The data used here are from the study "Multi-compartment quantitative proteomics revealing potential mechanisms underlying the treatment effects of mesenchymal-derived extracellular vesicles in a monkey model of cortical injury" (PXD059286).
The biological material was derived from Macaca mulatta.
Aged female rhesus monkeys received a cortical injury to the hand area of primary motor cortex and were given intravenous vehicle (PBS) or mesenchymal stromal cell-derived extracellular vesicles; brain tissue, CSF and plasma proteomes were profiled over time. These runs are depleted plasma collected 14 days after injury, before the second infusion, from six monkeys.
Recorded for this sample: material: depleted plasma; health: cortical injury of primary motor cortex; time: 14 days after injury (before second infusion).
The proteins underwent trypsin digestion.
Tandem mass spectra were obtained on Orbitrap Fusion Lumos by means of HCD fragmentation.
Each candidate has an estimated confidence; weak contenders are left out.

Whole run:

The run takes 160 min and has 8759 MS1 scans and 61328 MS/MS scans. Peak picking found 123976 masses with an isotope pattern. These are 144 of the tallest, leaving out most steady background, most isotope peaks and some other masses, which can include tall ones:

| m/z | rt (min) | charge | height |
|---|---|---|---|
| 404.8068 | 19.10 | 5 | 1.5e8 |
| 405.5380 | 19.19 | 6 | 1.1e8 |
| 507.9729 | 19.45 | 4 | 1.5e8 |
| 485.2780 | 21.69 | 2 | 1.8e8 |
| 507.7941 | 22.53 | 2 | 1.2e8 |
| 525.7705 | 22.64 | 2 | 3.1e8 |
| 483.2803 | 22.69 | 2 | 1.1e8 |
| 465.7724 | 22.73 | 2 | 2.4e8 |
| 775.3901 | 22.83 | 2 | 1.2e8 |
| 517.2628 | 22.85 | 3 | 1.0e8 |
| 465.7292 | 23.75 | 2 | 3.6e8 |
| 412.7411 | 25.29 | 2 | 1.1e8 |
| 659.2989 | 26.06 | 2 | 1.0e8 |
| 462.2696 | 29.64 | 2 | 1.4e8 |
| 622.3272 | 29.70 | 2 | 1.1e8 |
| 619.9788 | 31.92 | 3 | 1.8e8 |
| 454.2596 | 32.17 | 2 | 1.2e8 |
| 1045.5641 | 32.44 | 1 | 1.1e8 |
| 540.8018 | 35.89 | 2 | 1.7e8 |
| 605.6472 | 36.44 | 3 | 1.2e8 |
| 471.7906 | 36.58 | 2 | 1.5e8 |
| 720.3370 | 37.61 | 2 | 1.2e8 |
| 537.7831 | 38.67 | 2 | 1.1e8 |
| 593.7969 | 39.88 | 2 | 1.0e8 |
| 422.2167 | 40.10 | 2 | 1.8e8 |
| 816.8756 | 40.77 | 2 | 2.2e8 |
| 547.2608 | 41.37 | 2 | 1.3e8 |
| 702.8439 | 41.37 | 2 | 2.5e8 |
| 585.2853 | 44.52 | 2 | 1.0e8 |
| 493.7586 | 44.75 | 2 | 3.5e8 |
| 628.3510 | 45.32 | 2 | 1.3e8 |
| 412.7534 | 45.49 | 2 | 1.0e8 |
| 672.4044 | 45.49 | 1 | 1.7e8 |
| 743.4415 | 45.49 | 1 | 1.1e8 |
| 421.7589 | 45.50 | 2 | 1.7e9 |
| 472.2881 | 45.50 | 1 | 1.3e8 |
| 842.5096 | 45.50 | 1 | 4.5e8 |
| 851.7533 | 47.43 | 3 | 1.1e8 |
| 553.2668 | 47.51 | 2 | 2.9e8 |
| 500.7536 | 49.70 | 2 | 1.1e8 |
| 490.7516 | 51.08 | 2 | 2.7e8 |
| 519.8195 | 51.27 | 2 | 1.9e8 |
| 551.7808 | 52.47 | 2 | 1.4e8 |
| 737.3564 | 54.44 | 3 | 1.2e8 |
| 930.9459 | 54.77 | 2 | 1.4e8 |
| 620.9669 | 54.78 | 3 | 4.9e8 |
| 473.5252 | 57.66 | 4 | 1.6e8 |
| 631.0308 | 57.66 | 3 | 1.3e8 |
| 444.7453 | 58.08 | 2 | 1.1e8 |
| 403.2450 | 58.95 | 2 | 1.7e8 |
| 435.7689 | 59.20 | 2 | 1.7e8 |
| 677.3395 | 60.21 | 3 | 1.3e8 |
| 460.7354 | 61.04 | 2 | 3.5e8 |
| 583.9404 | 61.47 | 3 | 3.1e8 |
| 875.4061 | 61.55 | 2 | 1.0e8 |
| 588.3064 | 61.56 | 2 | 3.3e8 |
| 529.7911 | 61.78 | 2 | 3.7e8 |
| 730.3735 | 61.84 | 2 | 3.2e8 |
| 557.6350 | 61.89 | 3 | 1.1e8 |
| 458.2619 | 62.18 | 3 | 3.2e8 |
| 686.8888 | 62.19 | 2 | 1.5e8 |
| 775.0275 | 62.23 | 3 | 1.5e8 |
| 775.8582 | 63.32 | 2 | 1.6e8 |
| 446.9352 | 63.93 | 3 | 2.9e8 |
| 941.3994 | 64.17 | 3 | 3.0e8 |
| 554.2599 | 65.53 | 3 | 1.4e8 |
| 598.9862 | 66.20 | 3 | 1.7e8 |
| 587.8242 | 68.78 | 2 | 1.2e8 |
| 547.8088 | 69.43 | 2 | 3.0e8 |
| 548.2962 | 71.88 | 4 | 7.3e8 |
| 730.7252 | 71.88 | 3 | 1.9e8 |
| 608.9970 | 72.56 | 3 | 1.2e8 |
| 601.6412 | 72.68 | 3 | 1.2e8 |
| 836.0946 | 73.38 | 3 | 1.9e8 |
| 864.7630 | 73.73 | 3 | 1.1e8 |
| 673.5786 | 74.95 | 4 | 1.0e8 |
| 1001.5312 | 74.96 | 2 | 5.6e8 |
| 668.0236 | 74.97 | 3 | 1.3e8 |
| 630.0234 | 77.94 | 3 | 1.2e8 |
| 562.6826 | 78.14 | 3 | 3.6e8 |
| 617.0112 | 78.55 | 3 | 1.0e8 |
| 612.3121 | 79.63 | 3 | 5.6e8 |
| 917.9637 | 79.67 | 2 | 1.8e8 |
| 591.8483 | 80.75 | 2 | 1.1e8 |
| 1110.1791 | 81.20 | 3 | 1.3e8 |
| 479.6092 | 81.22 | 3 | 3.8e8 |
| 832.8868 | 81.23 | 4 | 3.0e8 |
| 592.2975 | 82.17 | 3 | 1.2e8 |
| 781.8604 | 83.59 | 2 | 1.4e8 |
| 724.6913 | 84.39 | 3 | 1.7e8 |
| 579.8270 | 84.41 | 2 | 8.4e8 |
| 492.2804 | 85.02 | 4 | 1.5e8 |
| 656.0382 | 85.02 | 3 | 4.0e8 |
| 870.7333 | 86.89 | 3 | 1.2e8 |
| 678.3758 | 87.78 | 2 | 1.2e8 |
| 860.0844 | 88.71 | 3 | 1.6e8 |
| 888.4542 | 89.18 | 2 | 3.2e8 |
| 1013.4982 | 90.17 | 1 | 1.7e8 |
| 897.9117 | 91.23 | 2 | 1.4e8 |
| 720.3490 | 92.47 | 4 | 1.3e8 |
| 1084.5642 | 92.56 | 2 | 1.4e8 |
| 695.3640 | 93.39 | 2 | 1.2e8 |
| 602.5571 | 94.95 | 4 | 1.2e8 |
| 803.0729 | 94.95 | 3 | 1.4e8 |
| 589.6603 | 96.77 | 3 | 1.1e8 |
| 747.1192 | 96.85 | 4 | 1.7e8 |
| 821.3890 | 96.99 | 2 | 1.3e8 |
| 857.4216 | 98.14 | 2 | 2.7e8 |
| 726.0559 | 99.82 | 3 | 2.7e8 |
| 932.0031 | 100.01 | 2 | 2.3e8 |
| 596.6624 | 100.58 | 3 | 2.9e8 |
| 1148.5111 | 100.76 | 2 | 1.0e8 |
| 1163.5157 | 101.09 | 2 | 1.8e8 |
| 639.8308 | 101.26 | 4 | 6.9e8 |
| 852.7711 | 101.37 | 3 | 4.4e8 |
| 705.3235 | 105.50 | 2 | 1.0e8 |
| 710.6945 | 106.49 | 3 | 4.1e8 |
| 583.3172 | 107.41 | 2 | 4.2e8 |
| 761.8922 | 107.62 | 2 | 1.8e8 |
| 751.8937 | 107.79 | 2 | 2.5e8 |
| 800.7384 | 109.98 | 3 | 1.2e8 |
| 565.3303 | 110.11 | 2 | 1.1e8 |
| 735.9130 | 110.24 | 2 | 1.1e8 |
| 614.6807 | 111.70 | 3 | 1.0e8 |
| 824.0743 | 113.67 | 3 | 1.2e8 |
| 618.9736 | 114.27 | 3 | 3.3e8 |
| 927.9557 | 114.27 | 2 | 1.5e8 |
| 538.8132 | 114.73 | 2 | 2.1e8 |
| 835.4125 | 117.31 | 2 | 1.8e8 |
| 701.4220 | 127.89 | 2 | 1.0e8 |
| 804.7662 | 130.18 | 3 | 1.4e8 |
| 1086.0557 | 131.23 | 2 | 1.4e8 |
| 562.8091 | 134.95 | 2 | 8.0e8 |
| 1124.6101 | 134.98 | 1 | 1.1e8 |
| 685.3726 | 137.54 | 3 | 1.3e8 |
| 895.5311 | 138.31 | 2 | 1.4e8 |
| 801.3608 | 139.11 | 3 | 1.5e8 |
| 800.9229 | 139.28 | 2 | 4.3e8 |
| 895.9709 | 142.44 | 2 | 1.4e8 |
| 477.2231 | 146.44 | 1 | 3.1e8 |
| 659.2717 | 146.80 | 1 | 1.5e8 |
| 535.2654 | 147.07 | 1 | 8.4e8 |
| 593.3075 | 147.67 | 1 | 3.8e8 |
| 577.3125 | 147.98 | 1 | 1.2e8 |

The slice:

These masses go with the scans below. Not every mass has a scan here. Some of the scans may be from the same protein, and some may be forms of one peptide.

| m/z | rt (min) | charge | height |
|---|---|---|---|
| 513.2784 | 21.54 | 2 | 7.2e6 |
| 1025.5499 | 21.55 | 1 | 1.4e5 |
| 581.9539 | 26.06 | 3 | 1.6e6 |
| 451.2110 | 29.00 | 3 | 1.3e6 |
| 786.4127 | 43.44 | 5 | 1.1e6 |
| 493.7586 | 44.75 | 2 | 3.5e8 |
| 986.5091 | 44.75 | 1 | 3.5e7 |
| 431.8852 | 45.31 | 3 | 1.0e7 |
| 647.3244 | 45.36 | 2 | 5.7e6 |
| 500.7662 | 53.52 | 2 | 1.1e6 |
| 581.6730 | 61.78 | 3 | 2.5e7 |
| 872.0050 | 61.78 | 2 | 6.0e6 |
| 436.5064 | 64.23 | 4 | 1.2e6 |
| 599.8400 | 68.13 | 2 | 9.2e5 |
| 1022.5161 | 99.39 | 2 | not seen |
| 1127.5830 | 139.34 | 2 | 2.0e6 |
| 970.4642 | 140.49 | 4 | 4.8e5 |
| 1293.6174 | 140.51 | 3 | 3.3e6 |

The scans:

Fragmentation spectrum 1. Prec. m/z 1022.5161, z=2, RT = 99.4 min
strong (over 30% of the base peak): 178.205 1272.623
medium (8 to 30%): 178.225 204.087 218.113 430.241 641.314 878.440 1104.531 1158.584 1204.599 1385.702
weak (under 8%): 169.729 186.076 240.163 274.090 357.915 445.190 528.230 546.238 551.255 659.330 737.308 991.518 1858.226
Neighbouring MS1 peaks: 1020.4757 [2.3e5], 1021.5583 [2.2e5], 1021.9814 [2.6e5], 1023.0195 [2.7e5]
Peak assignments: y4 = 430.241, y8 = 878.440, y10 = 1104.531, y12 = 1272.623, y13 = 1385.702, b6 = 659.330, b6-18 = 641.314, LSDE internal = 445.190
Interpretation: ILSDETLPAPEFTAEPASR
Reliability: 0.90
Lower-ranked matches: -
From: Alpha-1-B glycoprotein (A1BG, F7FJQ0)

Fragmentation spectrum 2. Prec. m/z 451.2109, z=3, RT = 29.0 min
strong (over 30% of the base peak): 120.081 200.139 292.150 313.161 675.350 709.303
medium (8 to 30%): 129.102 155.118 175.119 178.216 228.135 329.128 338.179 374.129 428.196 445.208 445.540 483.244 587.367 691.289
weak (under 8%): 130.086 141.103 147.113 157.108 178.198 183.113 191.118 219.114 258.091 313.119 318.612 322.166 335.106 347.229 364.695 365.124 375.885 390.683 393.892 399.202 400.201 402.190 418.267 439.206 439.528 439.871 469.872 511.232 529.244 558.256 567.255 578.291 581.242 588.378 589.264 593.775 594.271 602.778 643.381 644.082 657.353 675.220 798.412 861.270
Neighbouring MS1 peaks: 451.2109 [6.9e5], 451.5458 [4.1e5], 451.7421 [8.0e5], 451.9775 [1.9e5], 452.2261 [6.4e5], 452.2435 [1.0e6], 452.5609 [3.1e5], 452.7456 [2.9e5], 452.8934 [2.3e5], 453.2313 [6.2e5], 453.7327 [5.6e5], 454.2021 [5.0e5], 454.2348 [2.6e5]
Peak assignments: y1 = 175.119, y5 = 483.244, y6(2+) = 318.612, y10(2+) = 567.255, y11(2+) = 602.778, y11(3+) = 402.190, b2 = 219.114, b5 = 587.367, b11(2+) = 589.264, y1-18 = 157.108, y7-18(2+) = 374.129, y10-18(2+) = 558.256, y11-18(2+) = 593.775, y11-17(2+) = 594.271, a2 = 191.118, precursor-18(3+) = 445.208, precursor-17(3+) = 445.540, imm F = 120.081
Interpretation: FALVREDGGGHR + a calcium ion in place of two protons (+37.947 Da) (site open)
Reliability: 0.90
Lower-ranked matches: -
From: Alpha-1-B glycoprotein (A1BG, F7FJQ0)

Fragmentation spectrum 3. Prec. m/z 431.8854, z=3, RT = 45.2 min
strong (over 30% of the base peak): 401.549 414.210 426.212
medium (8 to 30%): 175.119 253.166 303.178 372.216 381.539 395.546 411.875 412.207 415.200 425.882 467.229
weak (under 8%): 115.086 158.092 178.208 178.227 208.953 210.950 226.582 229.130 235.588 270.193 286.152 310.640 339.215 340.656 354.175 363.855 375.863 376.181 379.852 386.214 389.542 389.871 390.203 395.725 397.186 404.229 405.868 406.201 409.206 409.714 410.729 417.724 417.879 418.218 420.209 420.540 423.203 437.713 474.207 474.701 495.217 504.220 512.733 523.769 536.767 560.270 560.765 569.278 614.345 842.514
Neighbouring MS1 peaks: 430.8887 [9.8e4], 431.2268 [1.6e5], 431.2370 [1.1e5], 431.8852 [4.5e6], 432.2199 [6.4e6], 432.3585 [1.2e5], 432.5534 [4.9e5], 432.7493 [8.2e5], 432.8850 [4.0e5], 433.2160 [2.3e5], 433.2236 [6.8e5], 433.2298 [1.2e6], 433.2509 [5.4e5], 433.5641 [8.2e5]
Peak assignments: y1 = 175.119, y3 = 303.178, y4(2+) = 235.588, y6(2+) = 340.656, y9(2+) = 512.733, b2 = 270.193, b5 = 614.345, b10(2+) = 560.270, y1-17 = 158.092, y2-17 = 229.130, y3-17 = 286.152, y4-18(2+) = 226.582, y9-17(2+) = 504.220, b2-17 = 253.166, b7-17(2+) = 404.229, precursor-18(3+) = 425.882, precursor-17(3+) = 426.212
Interpretation: LRC(+57.02)LAPLEGAR with a calcium ion in place of two protons (+37.947 Da) (unlocalised)
Reliability: 0.90
Lower-ranked matches: -
From: Alpha-1-B glycoprotein (A1BG, F7FJQ0)

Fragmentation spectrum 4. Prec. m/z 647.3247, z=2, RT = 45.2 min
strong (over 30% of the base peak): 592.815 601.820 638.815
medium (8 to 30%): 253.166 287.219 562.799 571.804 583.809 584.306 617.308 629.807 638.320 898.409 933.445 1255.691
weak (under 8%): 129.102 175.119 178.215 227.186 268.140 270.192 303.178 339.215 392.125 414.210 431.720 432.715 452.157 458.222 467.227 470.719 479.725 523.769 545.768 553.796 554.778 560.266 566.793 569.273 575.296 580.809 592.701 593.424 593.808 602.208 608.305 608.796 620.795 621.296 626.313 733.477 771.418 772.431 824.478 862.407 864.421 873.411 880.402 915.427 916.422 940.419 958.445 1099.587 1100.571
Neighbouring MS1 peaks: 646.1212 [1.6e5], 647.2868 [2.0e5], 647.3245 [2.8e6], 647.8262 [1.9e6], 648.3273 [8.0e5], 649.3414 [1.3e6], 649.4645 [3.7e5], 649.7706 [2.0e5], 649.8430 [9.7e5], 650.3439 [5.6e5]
Peak assignments: y1 = 175.119, y3 = 303.178, y8 = 864.421, y8(2+) = 432.715, b2 = 270.192, b7 = 824.478, b10(2+) = 560.266, y4-18 = 452.157, b2-17 = 253.166, precursor-18(2+) = 638.320, precursor-17(2+) = 638.815
Interpretation: LRC(+57.02)LAPLEGAR with a calcium ion in place of two protons (+37.947 Da) (unlocalised)
Reliability: 0.35
Lower-ranked matches: -
From: Alpha-1-B glycoprotein (A1BG, F7FJQ0), if the peptide is right

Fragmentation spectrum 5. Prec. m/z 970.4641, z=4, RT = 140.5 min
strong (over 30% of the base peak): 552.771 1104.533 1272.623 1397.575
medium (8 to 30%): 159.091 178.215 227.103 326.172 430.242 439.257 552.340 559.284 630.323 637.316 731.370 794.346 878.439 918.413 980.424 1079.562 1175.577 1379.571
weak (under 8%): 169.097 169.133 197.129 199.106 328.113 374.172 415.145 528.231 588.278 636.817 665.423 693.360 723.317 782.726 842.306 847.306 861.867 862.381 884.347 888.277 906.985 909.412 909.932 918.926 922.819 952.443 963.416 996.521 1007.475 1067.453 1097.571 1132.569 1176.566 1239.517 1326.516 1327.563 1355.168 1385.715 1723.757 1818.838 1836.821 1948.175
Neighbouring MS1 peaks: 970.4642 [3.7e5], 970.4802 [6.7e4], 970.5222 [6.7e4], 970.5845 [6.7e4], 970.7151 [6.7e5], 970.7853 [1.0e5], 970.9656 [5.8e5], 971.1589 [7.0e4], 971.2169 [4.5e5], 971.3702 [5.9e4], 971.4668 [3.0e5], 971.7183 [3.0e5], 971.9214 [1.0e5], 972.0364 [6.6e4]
Against scan 1, the neutral mass is about 1834.81 Da heavier. Shared peaks include that scan's y4, y8, y10, y12 and y13.
Peak assignments: y4 = 430.242, y5 = 559.284, y6 = 630.323, y7 = 731.370, y8 = 878.439, y9 = 1007.475, y10 = 1104.533, y10(2+) = 552.771, y11 = 1175.577, y12 = 1272.623, y12(2+) = 636.817, y13 = 1385.715, y13(2+) = 693.360, b7 = 794.346, b8 = 980.424, b9 = 1067.453, b11 = 1239.517, b13 = 1397.575, b16(2+) = 861.867, b17(2+) = 918.413, b13-18 = 1379.571, b17-18(2+) = 909.412, AP internal = 169.097, PV-28 internal = 169.133, PV internal = 197.129, PE-28 internal = 199.106, PE internal = 227.103, PVE internal = 326.172, PEF internal = 374.172, PVEL internal = 439.257, PVELI internal = 552.340, PVELIL internal = 665.423, imm W = 159.091, y12(2+) isotope = 637.316
Interpretation: LHDNENAWSGDSAPVELILSDETLPAPEFTAEPASR
Reliability: 0.99
Lower-ranked matches: -
From: Alpha-1-B glycoprotein (A1BG, F7FJQ0)

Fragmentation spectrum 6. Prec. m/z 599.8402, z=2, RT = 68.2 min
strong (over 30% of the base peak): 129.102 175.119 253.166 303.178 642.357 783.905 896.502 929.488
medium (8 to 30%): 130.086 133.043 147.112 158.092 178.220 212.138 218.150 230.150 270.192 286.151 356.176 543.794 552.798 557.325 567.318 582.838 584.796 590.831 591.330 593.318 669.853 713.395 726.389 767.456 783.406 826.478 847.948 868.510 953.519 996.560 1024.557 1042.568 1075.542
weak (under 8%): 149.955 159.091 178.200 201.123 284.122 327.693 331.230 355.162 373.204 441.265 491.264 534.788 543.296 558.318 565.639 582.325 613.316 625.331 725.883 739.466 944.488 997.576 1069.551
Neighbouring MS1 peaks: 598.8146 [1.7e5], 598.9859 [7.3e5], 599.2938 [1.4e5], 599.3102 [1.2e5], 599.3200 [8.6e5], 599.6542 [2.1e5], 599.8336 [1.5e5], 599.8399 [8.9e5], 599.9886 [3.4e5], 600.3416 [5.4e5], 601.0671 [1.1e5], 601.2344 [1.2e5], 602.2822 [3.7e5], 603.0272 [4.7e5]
Against scan 3, this peptide measures about 94.97 Da lighter. Shared peaks include scan 3's b2, y1 and y3.
Peak assignments: y1 = 175.119, y3 = 303.178, y6 = 642.357, y7 = 713.395, y8 = 826.478, y9 = 929.488, y10(2+) = 543.296, b2 = 270.192, b3 = 373.204, b5 = 557.325, b6(2+) = 327.693, b7 = 767.456, b8 = 896.502, b9 = 953.519, b10 = 1024.557, y1-17 = 158.092, y3-17 = 286.151, y6-17 = 625.331, y10-17(2+) = 534.788, b2-17 = 253.166, b3-17 = 356.176, a7 = 739.466, a8 = 868.510, a10 = 996.560, precursor-18(2+) = 590.831, precursor-17(2+) = 591.330, y10(2+) isotope = 543.794
Interpretation: LRCLAPLEGAR
Reliability: 0.99
Lower-ranked matches: -
From: Alpha-1-B glycoprotein (A1BG, F7FJQ0)

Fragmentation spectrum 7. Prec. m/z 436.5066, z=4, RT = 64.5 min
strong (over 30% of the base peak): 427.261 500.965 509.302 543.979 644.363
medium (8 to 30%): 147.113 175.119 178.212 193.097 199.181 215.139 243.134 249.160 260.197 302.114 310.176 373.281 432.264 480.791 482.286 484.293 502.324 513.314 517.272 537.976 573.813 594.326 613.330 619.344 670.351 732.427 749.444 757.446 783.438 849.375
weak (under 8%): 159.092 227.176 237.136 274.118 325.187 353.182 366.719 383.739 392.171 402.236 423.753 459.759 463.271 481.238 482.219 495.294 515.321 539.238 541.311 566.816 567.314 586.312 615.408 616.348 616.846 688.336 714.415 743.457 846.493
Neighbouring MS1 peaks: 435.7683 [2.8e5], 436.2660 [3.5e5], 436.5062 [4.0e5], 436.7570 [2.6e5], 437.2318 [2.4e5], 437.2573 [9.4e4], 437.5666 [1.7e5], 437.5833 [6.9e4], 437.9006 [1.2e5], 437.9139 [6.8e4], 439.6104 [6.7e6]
Peak assignments: y1 = 175.119, y4 = 513.314, y6(2+) = 383.739, y7(2+) = 432.264, y8(2+) = 480.791, y9(2+) = 509.302, y10(2+) = 566.816, y11(2+) = 616.348, y12(3+) = 463.271, y13(3+) = 500.965, y14(3+) = 543.979, b2 = 243.134, b7 = 783.438, y6-17 = 749.444, y7-17 = 846.493, y7-17(2+) = 423.753, b4-17 = 495.294, a2 = 215.139, y10(2+) isotope = 567.314, y11(2+) isotope = 616.846
Interpretation: LELRVDGPPPRPQLR
Reliability: 0.99
Lower-ranked matches: -
From: Alpha-1-B glycoprotein (A1BG, F7FJQ0)

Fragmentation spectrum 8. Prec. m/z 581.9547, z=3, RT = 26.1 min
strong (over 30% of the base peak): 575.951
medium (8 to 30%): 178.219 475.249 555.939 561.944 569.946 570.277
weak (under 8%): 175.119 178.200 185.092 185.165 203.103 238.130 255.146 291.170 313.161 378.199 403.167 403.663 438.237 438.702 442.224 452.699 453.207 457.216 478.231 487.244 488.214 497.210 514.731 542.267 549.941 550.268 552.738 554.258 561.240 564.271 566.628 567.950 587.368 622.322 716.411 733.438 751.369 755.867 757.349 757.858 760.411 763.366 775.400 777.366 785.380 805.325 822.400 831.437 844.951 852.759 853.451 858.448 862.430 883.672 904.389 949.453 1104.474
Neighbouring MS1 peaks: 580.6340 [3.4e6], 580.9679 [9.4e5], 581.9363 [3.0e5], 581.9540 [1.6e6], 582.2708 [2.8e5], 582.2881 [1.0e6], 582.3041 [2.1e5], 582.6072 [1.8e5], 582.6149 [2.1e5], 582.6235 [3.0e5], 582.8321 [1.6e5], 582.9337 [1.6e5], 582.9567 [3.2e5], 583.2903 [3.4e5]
Peak assignments: no assignments
Interpretation: unknown

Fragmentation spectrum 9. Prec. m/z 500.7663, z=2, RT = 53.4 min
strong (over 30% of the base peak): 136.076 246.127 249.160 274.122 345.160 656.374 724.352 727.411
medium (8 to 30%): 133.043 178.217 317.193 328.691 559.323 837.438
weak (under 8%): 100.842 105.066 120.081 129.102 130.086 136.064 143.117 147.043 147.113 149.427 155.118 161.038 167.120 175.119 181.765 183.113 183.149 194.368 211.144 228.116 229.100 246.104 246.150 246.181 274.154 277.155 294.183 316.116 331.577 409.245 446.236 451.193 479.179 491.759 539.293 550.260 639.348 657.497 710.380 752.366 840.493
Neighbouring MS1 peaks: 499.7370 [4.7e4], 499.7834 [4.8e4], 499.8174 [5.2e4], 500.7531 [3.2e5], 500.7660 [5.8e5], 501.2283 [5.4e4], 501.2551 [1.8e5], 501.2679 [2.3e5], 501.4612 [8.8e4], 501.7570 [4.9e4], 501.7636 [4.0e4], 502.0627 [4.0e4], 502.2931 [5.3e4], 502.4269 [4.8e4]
Peak assignments: y1 = 175.119, y4 = 446.236, y5 = 559.323, y6 = 656.374, y6(2+) = 328.691, y7 = 727.411, y8 = 840.493, b2 = 274.122, b3 = 345.160, y6-17 = 639.348, y7-17 = 710.380, a1 = 133.043, a2 = 246.127, precursor-18(2+) = 491.759, PL-28 internal = 183.149, PL internal = 211.144
Interpretation: C(+57.02)LAPLE(+14.02)GAR
Reliability: 0.35
Lower-ranked matches: C(+57.02)LAPLEGAR(+14.02) (0.30)
The doubt is over which residue is modified.
From: Alpha-1-B glycoprotein (A1BG, F7FJQ0), if the peptide is right

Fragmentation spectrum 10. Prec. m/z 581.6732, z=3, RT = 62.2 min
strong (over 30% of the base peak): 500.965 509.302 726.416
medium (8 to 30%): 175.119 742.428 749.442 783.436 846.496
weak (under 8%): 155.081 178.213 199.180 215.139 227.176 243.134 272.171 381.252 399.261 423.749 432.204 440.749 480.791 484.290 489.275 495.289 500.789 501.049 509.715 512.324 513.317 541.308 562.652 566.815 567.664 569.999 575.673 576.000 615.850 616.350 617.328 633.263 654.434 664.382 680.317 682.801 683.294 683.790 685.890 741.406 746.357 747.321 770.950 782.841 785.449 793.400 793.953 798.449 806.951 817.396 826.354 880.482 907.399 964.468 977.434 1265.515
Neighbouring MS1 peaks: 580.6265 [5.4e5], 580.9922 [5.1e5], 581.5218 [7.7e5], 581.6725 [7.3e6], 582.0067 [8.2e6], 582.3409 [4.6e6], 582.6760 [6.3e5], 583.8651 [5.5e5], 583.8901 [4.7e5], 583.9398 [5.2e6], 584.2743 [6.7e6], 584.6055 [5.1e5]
The same neutral mass as scan 7, in a different charge state, but 2 min earlier. Shared peaks include that scan's b7, y1, y4, y8(2+), y9(2+), y10(2+), y11(2+) and y13(3+).
Peak assignments: y1 = 175.119, y4 = 513.317, y8(2+) = 480.791, y9(2+) = 509.302, y10(2+) = 566.815, y11(2+) = 616.350, y13(3+) = 500.965, b2 = 243.134, b4 = 512.324, b6 = 726.416, b7 = 783.436, b8(2+) = 440.749, b9(2+) = 489.275, b11(2+) = 615.850, b12(2+) = 664.382, y6-17 = 749.442, y7-17 = 846.496, y7-17(2+) = 423.749, y9-17(2+) = 500.789, y12-17(2+) = 685.890, y13-17(2+) = 742.428, y14-17(2+) = 806.951, b4-17 = 495.289, a2 = 215.139, precursor-18(3+) = 575.673, precursor-17(3+) = 576.000, GP internal = 155.081, LRVD internal = 484.290
Interpretation: LELRVDGPPPRPQLR
Reliability: 0.99
Lower-ranked matches: -
From: Alpha-1-B glycoprotein (A1BG, F7FJQ0)

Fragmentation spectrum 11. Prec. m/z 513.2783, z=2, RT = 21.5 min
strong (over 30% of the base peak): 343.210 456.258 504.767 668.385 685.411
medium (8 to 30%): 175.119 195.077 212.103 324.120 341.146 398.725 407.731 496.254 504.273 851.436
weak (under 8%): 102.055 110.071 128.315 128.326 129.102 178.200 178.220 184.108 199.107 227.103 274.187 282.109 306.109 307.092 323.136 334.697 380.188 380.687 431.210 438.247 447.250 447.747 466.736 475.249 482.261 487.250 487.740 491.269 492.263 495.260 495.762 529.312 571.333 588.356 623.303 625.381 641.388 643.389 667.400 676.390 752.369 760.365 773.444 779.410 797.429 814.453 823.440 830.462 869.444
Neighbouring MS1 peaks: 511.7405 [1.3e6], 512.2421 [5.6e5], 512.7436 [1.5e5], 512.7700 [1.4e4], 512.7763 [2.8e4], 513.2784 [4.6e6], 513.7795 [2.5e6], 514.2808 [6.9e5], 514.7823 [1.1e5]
Peak assignments: y1 = 175.119, y2 = 274.187, y5 = 588.356, y6 = 685.411, y6(2+) = 343.210, y7 = 814.453, y7(2+) = 407.731, y8(2+) = 456.258, b2 = 212.103, b3 = 341.146, b7 = 752.369, b8 = 851.436, y5-17 = 571.333, y6-18 = 667.400, y6-17 = 668.385, y6-17(2+) = 334.697, y7-17 = 797.429, y7-18(2+) = 398.725, y8-18(2+) = 447.250, y8-17(2+) = 447.747, b2-17 = 195.077, b3-18 = 323.136, b3-17 = 324.120, a2 = 184.108, a8 = 823.440, precursor-18(2+) = 504.273, precursor-17(2+) = 504.767, PE-28 internal = 199.107, PE internal = 227.103, imm E = 102.055
Interpretation: NPEPGTRVR
Reliability: 0.99
Lower-ranked matches: -
From: Alpha-1-B glycoprotein (A1BG, F7FJQ0)

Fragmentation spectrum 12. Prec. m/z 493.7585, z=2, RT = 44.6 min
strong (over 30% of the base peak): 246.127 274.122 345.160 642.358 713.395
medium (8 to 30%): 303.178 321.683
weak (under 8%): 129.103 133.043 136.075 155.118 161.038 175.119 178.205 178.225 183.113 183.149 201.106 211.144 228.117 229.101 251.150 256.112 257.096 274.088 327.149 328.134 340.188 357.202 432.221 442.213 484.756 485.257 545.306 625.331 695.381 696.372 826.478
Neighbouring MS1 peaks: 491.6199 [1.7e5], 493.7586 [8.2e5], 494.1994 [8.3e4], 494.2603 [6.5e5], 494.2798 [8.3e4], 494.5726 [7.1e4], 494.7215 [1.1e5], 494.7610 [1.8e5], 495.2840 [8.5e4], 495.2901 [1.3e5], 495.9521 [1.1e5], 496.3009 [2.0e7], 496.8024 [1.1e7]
Compared with scan 6, this peptide measures about 212.16 Da lighter. Recurring here: scan 6's y1, y3, y6, y7 and y8. Moved by the same mass: scan 6's b5 to 345.160 (b3 here).
Peak assignments: y1 = 175.119, y3 = 303.178, y4 = 432.221, y5 = 545.306, y6 = 642.358, y6(2+) = 321.683, y7 = 713.395, y7(2+) = 357.202, y8 = 826.478, b2 = 274.122, b3 = 345.160, b4 = 442.213, y6-17 = 625.331, y7-18 = 695.381, y7-17 = 696.372, b2-18 = 256.112, b3-18 = 327.149, a1 = 133.043, a2 = 246.127, precursor-18(2+) = 484.756, PL-28 internal = 183.149, PL internal = 211.144, PLE internal = 340.188
Interpretation: C(+57.02)LAPLEGAR
Reliability: 0.99
Lower-ranked matches: -
From: Alpha-1-B glycoprotein (A1BG, F7FJQ0)

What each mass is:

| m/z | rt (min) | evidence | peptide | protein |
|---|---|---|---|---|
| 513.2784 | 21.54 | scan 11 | NPEPGTRVR | A1BG |
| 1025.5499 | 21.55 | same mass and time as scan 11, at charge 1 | NPEPGTRVR | A1BG |
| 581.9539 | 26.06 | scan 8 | no label | - |
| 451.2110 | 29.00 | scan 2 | FALVREDGGGHR, carrying a calcium ion in place of two protons (+37.947 Da) at an undetermined site | A1BG |
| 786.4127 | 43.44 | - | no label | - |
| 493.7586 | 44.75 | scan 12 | C(+57.02)LAPLEGAR | A1BG |
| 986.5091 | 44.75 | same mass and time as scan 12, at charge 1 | C(+57.02)LAPLEGAR | A1BG |
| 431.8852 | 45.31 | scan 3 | LRC(+57.02)LAPLEGAR + a calcium ion in place of two protons (+37.947 Da) (site open) | A1BG |
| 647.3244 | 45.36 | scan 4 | LRC(+57.02)LAPLEGAR plus a calcium ion in place of two protons (+37.947 Da), site not determined (only a guess) | A1BG, if the peptide is right |
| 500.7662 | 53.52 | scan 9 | C(+57.02)LAPLE(+14.02)GAR (only a guess) | A1BG, if the peptide is right |
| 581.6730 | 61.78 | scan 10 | LELRVDGPPPRPQLR | A1BG |
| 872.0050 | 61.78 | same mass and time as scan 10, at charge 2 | LELRVDGPPPRPQLR | A1BG |
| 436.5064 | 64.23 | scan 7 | LELRVDGPPPRPQLR | A1BG |
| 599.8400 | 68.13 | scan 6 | LRCLAPLEGAR | A1BG |
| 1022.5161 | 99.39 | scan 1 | ILSDETLPAPEFTAEPASR | A1BG |
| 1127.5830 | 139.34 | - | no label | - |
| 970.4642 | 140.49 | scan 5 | LHDNENAWSGDSAPVELILSDETLPAPEFTAEPASR | A1BG |
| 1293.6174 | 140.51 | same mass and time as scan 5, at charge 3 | LHDNENAWSGDSAPVELILSDETLPAPEFTAEPASR | A1BG |

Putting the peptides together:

- Scans 1, 2, 3, 5, 6, 7, 10, 11 and 12: 7 peptides of Alpha-1-B glycoprotein (A1BG, F7FJQ0). These scans cover residues 331-398 and 445-459 of its 549 residues. Scans 4 and 9 may belong here too.